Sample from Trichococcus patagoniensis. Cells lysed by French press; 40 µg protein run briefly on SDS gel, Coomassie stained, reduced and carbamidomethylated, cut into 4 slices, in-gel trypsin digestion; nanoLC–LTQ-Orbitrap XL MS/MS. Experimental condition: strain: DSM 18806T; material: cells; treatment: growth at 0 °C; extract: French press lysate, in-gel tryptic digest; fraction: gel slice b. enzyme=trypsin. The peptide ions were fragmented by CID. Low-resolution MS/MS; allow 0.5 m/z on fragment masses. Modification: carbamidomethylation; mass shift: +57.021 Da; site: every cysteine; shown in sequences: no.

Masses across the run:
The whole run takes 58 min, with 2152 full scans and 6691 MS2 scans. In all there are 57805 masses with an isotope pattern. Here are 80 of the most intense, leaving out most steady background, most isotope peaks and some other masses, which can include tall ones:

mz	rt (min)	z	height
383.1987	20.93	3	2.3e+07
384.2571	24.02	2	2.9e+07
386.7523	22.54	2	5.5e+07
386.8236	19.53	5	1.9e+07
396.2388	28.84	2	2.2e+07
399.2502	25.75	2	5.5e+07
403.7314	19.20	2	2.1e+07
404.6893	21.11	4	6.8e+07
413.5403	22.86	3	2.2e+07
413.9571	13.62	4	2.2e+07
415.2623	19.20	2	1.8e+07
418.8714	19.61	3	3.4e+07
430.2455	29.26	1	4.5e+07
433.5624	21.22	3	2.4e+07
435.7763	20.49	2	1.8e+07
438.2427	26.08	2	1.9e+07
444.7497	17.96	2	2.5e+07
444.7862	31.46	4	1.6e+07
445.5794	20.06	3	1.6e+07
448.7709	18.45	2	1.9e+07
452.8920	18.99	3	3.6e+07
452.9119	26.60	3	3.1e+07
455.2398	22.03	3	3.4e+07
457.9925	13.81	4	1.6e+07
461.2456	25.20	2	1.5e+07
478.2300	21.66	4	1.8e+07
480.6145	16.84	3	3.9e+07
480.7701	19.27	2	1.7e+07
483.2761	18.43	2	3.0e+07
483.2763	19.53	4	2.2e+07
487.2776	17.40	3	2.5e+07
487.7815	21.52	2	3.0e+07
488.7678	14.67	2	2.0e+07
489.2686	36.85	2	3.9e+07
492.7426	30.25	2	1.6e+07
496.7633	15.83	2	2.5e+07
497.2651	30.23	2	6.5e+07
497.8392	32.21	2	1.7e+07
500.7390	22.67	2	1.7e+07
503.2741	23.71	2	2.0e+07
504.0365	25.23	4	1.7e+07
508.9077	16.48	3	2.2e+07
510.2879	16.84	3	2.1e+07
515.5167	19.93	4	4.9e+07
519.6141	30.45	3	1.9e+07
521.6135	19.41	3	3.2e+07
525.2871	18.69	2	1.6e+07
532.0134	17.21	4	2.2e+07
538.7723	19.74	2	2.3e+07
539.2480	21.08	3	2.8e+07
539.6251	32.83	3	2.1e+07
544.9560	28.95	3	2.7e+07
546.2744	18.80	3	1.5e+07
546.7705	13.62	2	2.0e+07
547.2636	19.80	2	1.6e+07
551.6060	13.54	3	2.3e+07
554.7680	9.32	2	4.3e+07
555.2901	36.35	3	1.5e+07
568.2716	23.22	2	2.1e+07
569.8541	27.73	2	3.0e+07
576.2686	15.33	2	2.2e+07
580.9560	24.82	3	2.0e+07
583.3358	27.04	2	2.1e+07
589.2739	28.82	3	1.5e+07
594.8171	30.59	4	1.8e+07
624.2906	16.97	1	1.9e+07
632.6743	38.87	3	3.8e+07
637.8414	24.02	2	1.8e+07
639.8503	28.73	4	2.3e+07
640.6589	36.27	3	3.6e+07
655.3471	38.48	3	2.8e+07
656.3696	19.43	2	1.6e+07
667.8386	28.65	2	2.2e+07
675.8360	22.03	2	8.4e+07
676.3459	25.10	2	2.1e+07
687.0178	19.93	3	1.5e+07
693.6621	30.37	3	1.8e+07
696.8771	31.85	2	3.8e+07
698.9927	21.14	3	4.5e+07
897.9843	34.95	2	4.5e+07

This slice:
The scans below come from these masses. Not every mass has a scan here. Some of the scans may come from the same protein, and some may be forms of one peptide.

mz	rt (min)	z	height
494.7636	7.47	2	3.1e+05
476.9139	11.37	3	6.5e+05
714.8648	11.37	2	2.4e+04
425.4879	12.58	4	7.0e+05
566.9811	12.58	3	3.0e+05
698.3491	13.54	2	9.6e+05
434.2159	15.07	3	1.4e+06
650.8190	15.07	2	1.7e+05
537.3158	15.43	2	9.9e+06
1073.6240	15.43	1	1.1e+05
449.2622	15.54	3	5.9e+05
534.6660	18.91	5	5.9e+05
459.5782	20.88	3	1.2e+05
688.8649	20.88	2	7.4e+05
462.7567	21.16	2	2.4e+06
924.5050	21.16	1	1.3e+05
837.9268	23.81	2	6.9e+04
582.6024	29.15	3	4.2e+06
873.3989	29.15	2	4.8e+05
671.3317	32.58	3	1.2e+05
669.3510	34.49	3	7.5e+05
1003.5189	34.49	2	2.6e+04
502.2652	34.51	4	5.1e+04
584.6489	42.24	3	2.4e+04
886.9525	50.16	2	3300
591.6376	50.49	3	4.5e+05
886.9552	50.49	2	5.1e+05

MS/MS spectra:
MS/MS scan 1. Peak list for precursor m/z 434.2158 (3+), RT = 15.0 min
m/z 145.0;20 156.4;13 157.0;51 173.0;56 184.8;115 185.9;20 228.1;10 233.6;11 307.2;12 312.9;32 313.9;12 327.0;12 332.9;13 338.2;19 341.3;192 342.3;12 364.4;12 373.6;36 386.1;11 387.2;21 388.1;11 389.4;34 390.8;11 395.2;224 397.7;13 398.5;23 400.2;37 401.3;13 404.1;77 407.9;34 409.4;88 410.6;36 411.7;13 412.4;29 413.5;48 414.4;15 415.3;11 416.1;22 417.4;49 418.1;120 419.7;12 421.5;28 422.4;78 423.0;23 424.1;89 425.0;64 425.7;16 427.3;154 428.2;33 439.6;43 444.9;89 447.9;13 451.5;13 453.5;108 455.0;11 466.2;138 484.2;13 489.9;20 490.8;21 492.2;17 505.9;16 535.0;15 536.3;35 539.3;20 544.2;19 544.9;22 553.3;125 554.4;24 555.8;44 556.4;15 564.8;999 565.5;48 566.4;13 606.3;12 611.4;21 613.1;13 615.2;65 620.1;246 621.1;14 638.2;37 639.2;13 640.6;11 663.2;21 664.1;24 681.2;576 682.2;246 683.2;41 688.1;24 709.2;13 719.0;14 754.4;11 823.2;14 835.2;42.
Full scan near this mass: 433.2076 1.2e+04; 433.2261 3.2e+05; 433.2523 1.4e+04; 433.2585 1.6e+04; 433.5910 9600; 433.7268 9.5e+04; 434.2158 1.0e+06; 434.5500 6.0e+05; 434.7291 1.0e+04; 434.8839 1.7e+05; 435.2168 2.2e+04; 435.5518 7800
Putative peptide: ATGSKENFAGYR [firm, 99%]
Peak identities: b(2) at 173.0 | y(3) at 395.2 | b(8)-H2O(2+) at 409.4 | b(8)(2+) at 418.1 | b(5)-H2O at 427.3 | b(9)-H2O(2+) or b(5) at 444.9 | b(9)(2+) at 453.5 | y(4) at 466.2 | y(9)(2+) at 536.3 | y(10)(2+) at 564.8 | y(11)(2+) at 615.2

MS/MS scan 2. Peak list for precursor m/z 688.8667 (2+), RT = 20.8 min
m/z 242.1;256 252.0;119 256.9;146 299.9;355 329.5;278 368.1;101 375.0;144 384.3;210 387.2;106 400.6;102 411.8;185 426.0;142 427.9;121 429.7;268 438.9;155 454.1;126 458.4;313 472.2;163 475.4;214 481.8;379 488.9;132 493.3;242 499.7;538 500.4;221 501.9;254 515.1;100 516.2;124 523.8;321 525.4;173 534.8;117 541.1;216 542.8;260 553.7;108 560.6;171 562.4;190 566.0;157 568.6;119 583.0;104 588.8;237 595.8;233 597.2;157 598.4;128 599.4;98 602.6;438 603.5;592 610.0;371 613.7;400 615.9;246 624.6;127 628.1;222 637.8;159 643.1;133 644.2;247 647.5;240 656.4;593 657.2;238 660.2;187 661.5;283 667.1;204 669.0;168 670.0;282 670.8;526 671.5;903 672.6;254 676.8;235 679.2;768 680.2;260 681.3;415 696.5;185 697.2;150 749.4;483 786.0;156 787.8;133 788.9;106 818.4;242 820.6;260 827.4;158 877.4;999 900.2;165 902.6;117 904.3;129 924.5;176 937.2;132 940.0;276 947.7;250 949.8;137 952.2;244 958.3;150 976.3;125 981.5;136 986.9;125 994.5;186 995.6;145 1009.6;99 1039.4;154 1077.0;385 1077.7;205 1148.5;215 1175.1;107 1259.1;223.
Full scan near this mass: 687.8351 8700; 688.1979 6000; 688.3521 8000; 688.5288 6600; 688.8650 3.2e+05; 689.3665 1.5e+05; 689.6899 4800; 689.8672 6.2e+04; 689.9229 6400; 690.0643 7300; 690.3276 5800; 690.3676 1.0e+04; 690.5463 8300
Putative peptide: VEATVGAPQVSYR [firm, 99%]
Peak identities: b(3) at 299.9 | a(5) at 472.2 | y(9)(2+) at 488.9 | y(6) at 749.4 | y(8) at 877.4 | y(9) at 976.3 | b(11) at 1039.4 | y(10) at 1077.7 | y(11) at 1148.5

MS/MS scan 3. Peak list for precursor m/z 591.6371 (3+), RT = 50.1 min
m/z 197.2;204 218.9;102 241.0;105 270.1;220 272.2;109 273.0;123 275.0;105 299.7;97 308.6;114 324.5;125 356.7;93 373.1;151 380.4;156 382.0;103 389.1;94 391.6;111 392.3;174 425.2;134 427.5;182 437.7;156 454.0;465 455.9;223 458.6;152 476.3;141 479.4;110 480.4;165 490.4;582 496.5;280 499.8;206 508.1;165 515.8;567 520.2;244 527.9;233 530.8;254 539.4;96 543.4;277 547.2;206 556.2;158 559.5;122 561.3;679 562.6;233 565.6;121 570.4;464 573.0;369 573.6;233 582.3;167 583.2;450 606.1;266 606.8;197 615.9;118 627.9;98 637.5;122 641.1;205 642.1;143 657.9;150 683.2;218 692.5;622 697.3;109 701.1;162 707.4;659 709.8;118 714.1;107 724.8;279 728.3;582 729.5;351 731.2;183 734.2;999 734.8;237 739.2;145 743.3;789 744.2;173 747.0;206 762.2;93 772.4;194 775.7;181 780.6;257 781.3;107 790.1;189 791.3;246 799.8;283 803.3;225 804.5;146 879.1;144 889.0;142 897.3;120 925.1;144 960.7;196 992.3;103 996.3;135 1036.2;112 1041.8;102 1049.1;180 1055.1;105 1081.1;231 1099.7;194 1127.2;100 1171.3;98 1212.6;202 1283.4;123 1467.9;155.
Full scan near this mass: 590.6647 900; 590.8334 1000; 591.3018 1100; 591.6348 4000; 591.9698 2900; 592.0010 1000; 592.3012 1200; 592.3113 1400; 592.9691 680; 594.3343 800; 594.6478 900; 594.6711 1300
Putative peptide: SSIPLSEMFGYATTLR [firm, 99%]
Peak identities: b(5)-H2O at 480.4 | y(4) at 490.4 | y(5)-H2O at 543.4 | y(5) at 561.3 | b(11)(2+) at 606.8 | y(6)-NH3 at 707.4 | b(14)(2+) or y(13)(2+) at 743.3 | y(7) at 781.3 | b(11) at 1212.6

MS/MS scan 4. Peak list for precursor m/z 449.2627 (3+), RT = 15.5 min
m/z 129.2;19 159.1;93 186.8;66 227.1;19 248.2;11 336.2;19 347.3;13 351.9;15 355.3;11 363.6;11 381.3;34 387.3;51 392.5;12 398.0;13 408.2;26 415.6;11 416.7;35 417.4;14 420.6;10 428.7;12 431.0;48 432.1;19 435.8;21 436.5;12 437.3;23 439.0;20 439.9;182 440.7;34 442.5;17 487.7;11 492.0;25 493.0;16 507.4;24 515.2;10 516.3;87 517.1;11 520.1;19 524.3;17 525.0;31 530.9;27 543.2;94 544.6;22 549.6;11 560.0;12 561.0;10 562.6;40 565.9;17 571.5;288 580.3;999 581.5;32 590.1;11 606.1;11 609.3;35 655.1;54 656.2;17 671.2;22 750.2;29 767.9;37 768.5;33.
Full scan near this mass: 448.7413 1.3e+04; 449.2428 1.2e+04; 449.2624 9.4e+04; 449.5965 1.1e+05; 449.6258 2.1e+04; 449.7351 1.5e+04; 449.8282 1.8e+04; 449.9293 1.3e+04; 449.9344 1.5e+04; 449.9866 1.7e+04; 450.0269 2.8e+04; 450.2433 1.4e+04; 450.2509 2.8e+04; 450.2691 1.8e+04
Putative peptide: SVQEEIIKKSGK [fair, 75%]
Peak identities: a(2) at 159.1 | y(9)(2+) at 516.3 | y(10)-H2O(2+) or b(10)(2+) at 571.5 | y(10)(2+) at 580.3

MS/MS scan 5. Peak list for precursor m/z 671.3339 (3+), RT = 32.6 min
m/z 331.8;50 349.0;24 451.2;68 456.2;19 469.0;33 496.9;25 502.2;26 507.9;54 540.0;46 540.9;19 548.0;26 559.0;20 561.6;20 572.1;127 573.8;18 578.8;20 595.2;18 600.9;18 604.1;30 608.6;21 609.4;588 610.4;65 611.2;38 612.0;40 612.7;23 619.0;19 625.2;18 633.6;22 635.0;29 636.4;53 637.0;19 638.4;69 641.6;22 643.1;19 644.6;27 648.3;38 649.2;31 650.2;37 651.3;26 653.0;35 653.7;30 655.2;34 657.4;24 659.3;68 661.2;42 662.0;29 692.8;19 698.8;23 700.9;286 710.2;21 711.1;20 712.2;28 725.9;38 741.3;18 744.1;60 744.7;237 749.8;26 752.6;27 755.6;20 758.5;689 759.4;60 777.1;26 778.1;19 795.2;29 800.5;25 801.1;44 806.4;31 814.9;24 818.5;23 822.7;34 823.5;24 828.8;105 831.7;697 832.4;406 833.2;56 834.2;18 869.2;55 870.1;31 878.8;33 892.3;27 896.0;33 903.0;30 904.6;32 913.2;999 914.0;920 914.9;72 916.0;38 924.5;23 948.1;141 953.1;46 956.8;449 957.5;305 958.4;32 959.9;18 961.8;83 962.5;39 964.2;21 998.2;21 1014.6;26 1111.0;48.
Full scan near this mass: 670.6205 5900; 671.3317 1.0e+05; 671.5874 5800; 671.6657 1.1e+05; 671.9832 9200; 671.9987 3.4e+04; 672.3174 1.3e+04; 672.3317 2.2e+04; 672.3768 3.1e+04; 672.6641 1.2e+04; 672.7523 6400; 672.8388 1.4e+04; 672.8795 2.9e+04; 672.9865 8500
Putative peptide: VSYFDEEQIRQDVANAK [firm, 99%]
Peak identities: y(10)(2+) at 572.1 | y(15)(3+) at 609.4 | y(12)(2+) at 700.9 | y(13)(2+) at 758.5 | y(14)(2+) at 831.7 | y(15)(2+) at 913.2 | y(16)-H2O(2+) at 948.1 | y(16)(2+) at 956.8 | y(9) at 1014.6

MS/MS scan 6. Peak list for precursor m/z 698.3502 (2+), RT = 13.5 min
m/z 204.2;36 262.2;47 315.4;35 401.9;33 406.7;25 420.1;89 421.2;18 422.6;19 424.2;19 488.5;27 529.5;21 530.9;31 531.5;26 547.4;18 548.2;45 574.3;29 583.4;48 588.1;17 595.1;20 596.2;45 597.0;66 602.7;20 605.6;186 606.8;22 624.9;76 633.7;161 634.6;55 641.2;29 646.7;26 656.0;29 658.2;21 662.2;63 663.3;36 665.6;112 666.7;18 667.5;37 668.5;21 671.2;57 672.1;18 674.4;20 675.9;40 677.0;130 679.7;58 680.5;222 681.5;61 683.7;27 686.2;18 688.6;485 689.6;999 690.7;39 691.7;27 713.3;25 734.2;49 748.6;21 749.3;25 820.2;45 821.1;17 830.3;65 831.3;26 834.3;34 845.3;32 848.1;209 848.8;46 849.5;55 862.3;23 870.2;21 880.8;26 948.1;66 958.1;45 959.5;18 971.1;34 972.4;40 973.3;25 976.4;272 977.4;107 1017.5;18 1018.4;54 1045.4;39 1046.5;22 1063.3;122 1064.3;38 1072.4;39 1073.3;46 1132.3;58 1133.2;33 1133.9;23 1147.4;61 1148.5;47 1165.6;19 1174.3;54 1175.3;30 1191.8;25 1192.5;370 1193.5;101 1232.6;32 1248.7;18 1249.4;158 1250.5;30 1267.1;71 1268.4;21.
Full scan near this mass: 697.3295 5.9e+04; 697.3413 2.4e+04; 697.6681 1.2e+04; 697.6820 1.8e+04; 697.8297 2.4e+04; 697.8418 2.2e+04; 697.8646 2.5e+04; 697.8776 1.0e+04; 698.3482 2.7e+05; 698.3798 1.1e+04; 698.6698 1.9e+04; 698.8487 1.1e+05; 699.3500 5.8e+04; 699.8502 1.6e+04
Putative peptide: ETFRQSVQSEGK [firm, 99%]
Peak identities: y(2) at 204.2 | y(4) at 420.1 | y(4) isotope at 421.2 | y(5) at 548.2 | y(11)(2+) at 633.7 | b(5) at 662.2 | precursor-H2O(2+) at 689.6 | y(7) at 734.2 | b(6) at 749.3 | b(7)-H2O at 830.3 | y(8)-NH3 at 845.3 | b(7) at 848.1 | y(8) at 862.3 | b(8) at 976.4 | b(8) isotope at 977.4 | y(9) at 1018.4 | b(9)-H2O at 1045.4 | b(9) at 1063.3 | b(9) isotope at 1064.3 | y(10)-H2O at 1147.4 | b(10) at 1192.5 | b(10) isotope at 1193.5 | b(11) at 1249.4 | b(11) isotope at 1250.5

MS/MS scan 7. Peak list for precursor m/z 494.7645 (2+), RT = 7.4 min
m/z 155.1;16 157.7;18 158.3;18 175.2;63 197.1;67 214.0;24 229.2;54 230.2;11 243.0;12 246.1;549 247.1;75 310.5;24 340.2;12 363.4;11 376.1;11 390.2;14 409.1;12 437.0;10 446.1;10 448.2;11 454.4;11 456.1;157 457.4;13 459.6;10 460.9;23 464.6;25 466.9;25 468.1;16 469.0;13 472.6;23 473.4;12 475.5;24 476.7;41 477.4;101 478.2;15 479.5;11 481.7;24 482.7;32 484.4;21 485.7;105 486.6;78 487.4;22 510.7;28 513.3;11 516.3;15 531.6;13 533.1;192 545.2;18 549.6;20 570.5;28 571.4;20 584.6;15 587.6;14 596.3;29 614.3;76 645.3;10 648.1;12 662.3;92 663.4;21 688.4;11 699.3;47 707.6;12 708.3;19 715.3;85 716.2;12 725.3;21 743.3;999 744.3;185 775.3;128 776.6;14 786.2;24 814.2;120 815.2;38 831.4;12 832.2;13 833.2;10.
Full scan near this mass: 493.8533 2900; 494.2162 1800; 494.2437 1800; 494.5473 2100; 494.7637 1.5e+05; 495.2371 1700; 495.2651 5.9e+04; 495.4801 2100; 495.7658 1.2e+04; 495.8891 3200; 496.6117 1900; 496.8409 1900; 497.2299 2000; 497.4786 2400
Putative peptide: GRIEGTEAR [firm, 99%]
Peak identities: y(1) at 175.2 | b(2)-NH3 at 197.1 | b(2) at 214.0 | y(2) at 246.1 | b(4) at 456.1 | precursor-H2O(2+) at 485.7 | y(5) at 533.1 | b(6)-H2O at 596.3 | b(6) at 614.3 | y(6) at 662.3 | y(6) isotope at 663.4 | a(7) at 715.3 | b(7)-H2O at 725.3 | b(7) at 743.3 | b(7) isotope at 744.3 | y(7) at 775.3 | b(8) at 814.2 | b(8) isotope at 815.2

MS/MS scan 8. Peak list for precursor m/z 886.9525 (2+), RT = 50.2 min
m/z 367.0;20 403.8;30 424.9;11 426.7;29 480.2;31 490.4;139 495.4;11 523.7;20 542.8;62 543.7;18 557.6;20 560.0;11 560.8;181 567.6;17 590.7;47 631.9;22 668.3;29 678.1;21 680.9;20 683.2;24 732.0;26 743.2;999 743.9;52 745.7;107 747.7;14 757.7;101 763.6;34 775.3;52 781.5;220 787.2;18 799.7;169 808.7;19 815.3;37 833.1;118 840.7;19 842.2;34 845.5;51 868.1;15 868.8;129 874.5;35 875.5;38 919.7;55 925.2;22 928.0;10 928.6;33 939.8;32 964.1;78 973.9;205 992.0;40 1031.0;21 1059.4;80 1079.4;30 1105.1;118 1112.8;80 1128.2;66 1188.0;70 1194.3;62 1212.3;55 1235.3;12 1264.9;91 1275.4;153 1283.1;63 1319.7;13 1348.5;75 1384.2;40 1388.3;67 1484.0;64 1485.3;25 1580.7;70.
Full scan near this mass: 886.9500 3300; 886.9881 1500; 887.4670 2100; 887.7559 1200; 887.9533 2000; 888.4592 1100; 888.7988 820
Same neutral mass as scan 3, at another charge and at about the same time. Recurring here: that scan's b(11), y(4) and y(7).
Putative peptide: SSIPLSEMFGYATTLR [firm, 99%]
Peak identities: b(4)-H2O at 367.0 | b(5)-H2O at 480.2 | y(4) at 490.4 | y(13)(2+) at 743.2 | y(7) at 781.5 | y(14)(2+) at 799.7 | b(8) at 845.5 | y(9) at 1059.4 | b(11) at 1212.3 | y(11) at 1275.4

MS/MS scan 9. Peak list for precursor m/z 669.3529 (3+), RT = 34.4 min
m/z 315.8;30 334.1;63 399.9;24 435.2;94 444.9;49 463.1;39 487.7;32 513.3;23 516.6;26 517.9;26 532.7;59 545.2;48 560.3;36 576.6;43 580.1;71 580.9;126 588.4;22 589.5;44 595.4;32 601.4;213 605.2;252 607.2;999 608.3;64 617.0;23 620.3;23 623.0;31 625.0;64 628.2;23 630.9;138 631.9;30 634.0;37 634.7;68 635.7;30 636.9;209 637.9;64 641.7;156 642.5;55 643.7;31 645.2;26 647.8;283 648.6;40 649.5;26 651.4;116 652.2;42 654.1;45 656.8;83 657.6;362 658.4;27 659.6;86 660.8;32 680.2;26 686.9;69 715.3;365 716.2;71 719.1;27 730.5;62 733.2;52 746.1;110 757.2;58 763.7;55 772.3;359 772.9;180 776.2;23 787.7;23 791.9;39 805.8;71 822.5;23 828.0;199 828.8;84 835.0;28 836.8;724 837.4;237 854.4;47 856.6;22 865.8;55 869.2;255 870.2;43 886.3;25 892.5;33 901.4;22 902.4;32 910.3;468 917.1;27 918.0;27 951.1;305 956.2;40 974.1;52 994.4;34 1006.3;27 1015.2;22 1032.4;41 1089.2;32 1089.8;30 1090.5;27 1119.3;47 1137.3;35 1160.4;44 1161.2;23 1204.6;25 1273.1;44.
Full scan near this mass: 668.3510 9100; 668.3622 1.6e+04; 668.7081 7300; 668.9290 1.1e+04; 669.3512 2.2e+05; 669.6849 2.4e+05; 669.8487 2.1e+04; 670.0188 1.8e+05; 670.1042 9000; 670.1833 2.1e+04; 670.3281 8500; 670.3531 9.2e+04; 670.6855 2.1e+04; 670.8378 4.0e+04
Putative peptide: DAM[+15.9949]ENGVLAGYPLVDVKAK [firm, 99%]
Peak identities: b(3) at 334.1 | a(4) or y(8)(2+) at 435.2 | b(4) at 463.1 | y(11)(2+) at 580.9 | y(17)-H2O(3+) at 601.4 | y(17)(3+) at 607.2 | b(6) at 634.0 | y(6) at 659.6 | y(14)(2+) or b(7)-H2O at 715.3 | b(7) at 733.2 | y(7) or y(15)(2+) at 772.3 | y(16)-H2O(2+) at 828.0 | y(16)(2+) at 836.8 | y(8) at 869.2 | y(8) isotope at 870.2 | y(17)(2+) at 910.3

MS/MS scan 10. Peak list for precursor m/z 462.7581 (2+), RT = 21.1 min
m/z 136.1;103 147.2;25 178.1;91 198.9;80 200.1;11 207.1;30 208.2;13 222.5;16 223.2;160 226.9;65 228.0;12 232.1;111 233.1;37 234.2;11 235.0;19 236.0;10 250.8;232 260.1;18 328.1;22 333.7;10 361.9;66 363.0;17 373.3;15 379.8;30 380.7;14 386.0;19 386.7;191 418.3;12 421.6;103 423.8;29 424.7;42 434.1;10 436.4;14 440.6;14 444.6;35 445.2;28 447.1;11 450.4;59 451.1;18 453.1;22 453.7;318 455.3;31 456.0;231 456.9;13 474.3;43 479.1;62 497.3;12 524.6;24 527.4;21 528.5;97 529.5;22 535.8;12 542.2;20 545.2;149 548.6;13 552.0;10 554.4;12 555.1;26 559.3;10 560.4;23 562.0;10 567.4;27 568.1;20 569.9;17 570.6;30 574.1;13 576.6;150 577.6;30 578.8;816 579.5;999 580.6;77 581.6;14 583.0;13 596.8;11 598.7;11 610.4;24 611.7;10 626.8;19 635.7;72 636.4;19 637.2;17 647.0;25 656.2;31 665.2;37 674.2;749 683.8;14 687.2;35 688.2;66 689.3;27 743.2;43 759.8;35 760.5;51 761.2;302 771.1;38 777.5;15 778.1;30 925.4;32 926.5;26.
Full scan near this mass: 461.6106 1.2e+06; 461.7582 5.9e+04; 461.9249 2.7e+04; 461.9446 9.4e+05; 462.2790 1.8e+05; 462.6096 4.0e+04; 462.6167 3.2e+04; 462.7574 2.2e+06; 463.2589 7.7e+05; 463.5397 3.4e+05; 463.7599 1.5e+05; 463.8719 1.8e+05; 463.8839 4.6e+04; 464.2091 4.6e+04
Putative peptide: YSEATLIK [firm, 99%]
Peak identities: a(2) at 223.2 | b(2) at 250.8 | b(3)-H2O at 361.9 | b(3)-H2O isotope at 363.0 | precursor-H2O(2+) at 453.7 | y(5) at 545.2 | y(6)-H2O at 656.2 | b(6) at 665.2 | y(6) at 674.2 | y(7)-H2O at 743.2 | y(7) at 761.2 | b(7) at 778.1

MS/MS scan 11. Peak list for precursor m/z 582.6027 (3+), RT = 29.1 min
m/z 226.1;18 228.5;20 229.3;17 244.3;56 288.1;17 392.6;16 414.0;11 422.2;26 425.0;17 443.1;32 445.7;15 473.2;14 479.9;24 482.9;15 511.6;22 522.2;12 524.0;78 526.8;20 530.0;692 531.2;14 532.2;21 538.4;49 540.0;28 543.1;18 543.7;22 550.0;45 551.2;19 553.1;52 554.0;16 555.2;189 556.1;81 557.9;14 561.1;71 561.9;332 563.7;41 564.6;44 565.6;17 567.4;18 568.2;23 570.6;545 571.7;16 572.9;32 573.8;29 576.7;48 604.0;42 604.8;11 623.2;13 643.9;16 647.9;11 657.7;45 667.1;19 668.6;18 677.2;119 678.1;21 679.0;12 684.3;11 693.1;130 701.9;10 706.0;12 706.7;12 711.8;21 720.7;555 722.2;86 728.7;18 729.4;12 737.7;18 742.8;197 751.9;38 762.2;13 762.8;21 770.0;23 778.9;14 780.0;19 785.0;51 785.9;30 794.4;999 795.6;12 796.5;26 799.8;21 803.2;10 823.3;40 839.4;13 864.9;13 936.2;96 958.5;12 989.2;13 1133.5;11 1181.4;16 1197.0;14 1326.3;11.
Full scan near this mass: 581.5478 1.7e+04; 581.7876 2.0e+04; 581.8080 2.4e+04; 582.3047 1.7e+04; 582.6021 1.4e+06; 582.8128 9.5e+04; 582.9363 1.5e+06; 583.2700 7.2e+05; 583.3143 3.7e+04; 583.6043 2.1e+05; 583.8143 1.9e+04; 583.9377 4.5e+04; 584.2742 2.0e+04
Putative peptide: GTFSM[+15.9949]TFDHYEAVPK [firm, 99%]
Peak identities: y(2) at 244.3 | y(7)(2+) at 422.2 | b(8)-H2O(2+) at 443.1 | y(8)(2+) at 479.9 | y(13)(3+) at 530.0 | y(14)(3+) at 563.7 | precursor-H2O(3+) at 576.7 | y(10)(2+) at 604.0 | b(11)-H2O(2+) at 657.7 | y(11)(2+) at 677.2 | b(12)-H2O(2+) at 693.1 | y(12)(2+) at 720.7 | b(13)-H2O(2+) at 742.8 | b(13)(2+) at 751.9 | y(13)(2+) at 794.4

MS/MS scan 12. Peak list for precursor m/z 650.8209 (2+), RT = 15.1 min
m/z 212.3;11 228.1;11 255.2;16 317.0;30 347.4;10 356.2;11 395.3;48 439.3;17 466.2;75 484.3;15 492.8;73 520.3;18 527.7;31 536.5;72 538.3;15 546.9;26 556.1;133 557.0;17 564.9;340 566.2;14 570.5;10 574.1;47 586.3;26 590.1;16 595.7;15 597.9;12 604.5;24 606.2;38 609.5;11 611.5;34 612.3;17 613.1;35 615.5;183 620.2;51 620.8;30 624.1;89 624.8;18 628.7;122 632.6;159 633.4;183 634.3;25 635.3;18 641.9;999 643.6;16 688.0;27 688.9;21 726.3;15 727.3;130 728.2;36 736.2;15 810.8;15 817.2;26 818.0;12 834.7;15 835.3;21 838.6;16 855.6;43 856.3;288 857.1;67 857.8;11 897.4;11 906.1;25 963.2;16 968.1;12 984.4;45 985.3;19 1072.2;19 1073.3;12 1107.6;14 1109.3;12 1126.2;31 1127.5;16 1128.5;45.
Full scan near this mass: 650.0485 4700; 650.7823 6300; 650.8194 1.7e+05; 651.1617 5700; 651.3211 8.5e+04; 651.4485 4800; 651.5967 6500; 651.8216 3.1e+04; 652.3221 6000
The same neutral mass as scan 1, in a different charge state and at about the same time. Shared peaks include that scan's y(3), y(4), y(9)(2+), y(10)(2+) and y(11)(2+).
Putative peptide: ATGSKENFAGYR [firm, 99%]
Peak identities: b(4) at 317.0 | y(3) at 395.3 | y(4) at 466.2 | y(8)(2+) at 492.8 | y(9)(2+) at 536.5 | b(6)-H2O or y(10)-H2O(2+) at 556.1 | y(10)(2+) at 564.9 | b(6) at 574.1 | y(5) at 613.1 | y(11)(2+) at 615.5 | precursor-H2O(2+) at 641.9 | y(6) at 727.3 | y(6) isotope at 728.2 | b(8)-H2O at 817.2 | b(8) at 835.3 | y(7) at 856.3 | y(7) isotope at 857.1 | y(8) at 984.4 | y(8) isotope at 985.3 | y(10) at 1128.5

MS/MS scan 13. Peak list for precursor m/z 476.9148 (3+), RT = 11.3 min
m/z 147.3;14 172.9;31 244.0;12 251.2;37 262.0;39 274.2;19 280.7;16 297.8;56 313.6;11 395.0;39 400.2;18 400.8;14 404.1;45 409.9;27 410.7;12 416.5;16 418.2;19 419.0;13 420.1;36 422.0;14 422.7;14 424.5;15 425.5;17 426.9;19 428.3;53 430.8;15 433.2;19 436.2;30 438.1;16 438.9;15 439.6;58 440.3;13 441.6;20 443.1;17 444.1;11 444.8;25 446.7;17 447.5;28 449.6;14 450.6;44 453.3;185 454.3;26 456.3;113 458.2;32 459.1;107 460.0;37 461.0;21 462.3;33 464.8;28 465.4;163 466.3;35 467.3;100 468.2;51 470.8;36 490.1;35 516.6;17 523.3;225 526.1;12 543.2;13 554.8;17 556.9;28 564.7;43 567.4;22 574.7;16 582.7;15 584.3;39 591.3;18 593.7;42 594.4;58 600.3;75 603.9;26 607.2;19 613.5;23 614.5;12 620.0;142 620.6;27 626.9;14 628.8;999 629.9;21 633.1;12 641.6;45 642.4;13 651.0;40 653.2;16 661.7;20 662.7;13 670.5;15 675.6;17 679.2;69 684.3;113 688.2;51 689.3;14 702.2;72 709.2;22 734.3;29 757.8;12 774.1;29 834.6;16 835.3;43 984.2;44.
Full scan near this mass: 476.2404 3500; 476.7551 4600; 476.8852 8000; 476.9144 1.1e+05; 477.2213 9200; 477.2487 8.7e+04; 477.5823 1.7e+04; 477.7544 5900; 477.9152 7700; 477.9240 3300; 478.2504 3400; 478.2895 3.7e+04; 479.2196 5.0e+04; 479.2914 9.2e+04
Compared with scan 12, the neutral mass is about 128.10 Da heavier. The peaks in common include that scan's b(8). Shifted by that mass, divided by the ion's charge: that scan's y(3) to 523.3 (y(4) here), y(4) to 594.4 (y(5) here), y(9)(2+) to 600.3 (y(10)(2+) here), y(10)(2+) to 628.8 (y(11)(2+) here).
Putative peptide: ATGSKENFAGYRK [firm, 99%]
Peak identities: b(2) at 172.9 | y(12)(3+) at 453.3 | y(4) at 523.3 | y(5) at 594.4 | y(10)(2+) at 600.3 | y(11)-H2O(2+) at 620.0 | y(11)(2+) at 628.8 | b(7) at 688.2 | b(7) isotope at 689.3 | b(8) at 835.3

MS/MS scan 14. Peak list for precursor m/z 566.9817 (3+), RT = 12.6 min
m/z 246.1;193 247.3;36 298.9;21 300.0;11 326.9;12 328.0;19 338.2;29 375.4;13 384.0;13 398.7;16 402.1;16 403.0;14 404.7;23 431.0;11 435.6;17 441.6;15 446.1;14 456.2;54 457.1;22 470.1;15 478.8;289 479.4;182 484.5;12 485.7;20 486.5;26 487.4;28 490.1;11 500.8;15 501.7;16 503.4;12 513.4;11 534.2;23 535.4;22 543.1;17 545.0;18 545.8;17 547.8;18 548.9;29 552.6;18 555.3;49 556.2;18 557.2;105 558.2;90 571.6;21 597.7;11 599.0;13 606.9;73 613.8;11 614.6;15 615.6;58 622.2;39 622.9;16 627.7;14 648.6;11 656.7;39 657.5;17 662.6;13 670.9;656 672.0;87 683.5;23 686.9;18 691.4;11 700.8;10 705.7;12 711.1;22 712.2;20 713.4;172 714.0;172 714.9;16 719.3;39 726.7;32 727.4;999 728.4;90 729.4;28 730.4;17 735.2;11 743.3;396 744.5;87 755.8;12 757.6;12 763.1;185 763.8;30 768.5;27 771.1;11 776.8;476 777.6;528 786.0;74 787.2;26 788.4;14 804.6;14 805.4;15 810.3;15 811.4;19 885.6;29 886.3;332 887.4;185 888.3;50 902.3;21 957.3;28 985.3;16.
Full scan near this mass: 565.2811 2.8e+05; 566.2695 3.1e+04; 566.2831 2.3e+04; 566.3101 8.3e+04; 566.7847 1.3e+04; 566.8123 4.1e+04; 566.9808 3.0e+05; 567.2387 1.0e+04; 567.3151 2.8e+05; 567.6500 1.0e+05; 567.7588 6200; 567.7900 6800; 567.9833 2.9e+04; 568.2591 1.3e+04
Putative peptide: GRIEGTEARGNAQIVK [firm, 99%]
Peak identities: y(2) at 246.1 | b(4) at 456.2 | b(4) isotope at 457.1 | y(9)(2+) at 478.8 | y(4) at 487.4 | y(10)-H2O(2+) at 534.2 | y(5) at 558.2 | b(12)(2+) at 606.9 | y(12)(2+) at 622.2 | b(13)(2+) at 670.9 | b(14)(2+) at 727.4 | b(7) or y(14)(2+) at 743.3 | b(15)(2+) at 776.8

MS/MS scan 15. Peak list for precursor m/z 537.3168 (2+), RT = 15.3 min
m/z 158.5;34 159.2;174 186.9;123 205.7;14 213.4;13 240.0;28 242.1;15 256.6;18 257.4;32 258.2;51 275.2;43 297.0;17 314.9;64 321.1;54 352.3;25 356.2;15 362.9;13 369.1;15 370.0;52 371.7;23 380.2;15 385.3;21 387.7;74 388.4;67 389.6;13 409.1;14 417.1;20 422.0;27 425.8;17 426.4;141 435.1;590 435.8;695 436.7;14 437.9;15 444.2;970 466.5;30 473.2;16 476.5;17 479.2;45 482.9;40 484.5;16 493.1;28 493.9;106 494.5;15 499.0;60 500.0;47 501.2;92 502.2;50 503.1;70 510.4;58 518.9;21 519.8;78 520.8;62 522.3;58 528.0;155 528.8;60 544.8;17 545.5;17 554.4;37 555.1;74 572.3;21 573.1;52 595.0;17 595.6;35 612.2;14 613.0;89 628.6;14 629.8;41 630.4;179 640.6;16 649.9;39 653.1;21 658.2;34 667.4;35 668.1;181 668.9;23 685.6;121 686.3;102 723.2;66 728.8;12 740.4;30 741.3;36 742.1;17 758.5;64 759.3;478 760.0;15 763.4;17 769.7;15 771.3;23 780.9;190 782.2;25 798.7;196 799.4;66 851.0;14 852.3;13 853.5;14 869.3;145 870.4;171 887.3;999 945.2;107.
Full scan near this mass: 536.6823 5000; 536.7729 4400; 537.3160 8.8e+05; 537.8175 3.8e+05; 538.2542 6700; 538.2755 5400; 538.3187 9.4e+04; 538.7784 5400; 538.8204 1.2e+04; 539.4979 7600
Putative peptide: SVQEEIIKK [firm, 99%]
Peak identities: a(2) at 159.2 | b(2) at 186.9 | y(2)-NH3 at 258.2 | y(2) at 275.2 | b(3) at 314.9 | y(7)-H2O(2+) at 435.1 | b(4) or y(7)(2+) at 444.2 | y(8)(2+) at 493.9 | y(4) at 501.2 | precursor-H2O(2+) at 528.0 | b(5)-H2O at 555.1 | b(5) at 573.1 | y(5) at 630.4 | b(6)-H2O at 668.1 | b(6)-H2O isotope at 668.9 | b(6) at 686.3 | y(6)-H2O at 741.3 | y(6)-H2O isotope at 742.1 | y(6) at 759.3 | b(7)-NH3 at 782.2 | b(7) at 799.4 | y(7)-H2O at 869.3 | y(7)-NH3 at 870.4 | y(7) at 887.3

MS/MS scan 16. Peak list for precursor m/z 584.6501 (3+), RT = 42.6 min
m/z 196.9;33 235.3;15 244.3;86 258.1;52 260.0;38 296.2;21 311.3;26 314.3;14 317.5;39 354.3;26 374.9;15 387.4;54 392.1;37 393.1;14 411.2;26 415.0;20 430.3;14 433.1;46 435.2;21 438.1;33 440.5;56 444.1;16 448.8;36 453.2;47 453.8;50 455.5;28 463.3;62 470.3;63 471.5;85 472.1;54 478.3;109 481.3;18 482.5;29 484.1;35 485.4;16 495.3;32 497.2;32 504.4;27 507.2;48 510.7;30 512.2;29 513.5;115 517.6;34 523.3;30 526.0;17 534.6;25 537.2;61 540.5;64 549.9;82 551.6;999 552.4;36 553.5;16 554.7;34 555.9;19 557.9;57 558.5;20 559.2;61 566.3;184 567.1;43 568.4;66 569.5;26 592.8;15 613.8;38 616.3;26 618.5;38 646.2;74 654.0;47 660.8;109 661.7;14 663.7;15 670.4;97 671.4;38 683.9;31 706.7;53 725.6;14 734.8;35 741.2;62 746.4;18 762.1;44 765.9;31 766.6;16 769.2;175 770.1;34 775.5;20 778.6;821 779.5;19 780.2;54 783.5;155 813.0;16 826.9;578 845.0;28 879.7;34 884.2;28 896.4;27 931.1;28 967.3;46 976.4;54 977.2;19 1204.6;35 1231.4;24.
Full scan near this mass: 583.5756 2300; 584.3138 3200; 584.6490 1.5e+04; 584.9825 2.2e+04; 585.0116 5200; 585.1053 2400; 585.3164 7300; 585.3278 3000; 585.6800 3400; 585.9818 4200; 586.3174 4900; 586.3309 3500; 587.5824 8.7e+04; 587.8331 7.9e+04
Putative peptide: VPSEIEAFLTKDQFK [firm, 99%]
Peak identities: y(13)-H2O(3+) or y(8)(2+) at 513.5 | y(4) at 537.2 | y(14)(3+) at 551.6 | y(11)(2+) at 670.4 | y(13)(2+) at 778.6 | y(14)(2+) at 826.9

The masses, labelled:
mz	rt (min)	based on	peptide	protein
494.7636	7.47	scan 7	GRIEGTEAR	fusA
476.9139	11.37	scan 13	ATGSKENFAGYRK	topA
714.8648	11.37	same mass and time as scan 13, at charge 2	ATGSKENFAGYRK	topA
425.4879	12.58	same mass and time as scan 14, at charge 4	GRIEGTEARGNAQIVK	fusA
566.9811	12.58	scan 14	GRIEGTEARGNAQIVK	fusA
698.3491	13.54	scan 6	ETFRQSVQSEGK	fusA
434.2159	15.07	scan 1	ATGSKENFAGYR	topA
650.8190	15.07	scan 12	ATGSKENFAGYR	topA
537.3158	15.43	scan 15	SVQEEIIKK	fusA
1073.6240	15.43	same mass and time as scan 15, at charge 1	SVQEEIIKK	fusA
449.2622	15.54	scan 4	SVQEEIIKKSGK (uncertain)	fusA, if the peptide is right
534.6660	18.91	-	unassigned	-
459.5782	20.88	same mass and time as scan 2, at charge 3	VEATVGAPQVSYR	fusA
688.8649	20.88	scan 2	VEATVGAPQVSYR	fusA
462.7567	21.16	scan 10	YSEATLIK	topA
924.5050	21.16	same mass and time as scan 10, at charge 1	YSEATLIK	topA
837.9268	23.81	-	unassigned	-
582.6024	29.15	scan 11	GTFSM[+15.9949]TFDHYEAVPK	fusA
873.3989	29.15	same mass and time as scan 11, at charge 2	GTFSM[+15.9949]TFDHYEAVPK	fusA
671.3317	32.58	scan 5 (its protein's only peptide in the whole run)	VSYFDEEQIRQDVANAK	Poly-gamma-glutamate synthesis protein (Capsule biosynthesis protein) (A0A2T5IAT9) (rests on one peptide)
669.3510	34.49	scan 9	DAM[+15.9949]ENGVLAGYPLVDVKAK	fusA
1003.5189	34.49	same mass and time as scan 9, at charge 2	DAM[+15.9949]ENGVLAGYPLVDVKAK	fusA
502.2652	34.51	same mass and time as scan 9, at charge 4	DAM[+15.9949]ENGVLAGYPLVDVKAK	fusA
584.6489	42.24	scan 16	VPSEIEAFLTKDQFK	topA
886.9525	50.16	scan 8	SSIPLSEMFGYATTLR	fusA
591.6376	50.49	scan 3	SSIPLSEMFGYATTLR	fusA
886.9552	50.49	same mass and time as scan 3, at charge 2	SSIPLSEMFGYATTLR	fusA

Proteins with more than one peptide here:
- Scans 1, 10, 12, 13 and 16: 4 peptides of DNA topoisomerase 1 (topA, A0A2T5IKX9). These scans cover residues 356-370, 405-417 and 458-465 of its 689 residues.
- Scans 2, 3, 6, 7, 8, 9, 11, 14 and 15: 8 peptides of Elongation factor G (fusA, A0A2T5IP98). These scans cover residues 471-495, 547-565, 628-659 and 666-689 of its 696 residues. Scan 4 may belong here too.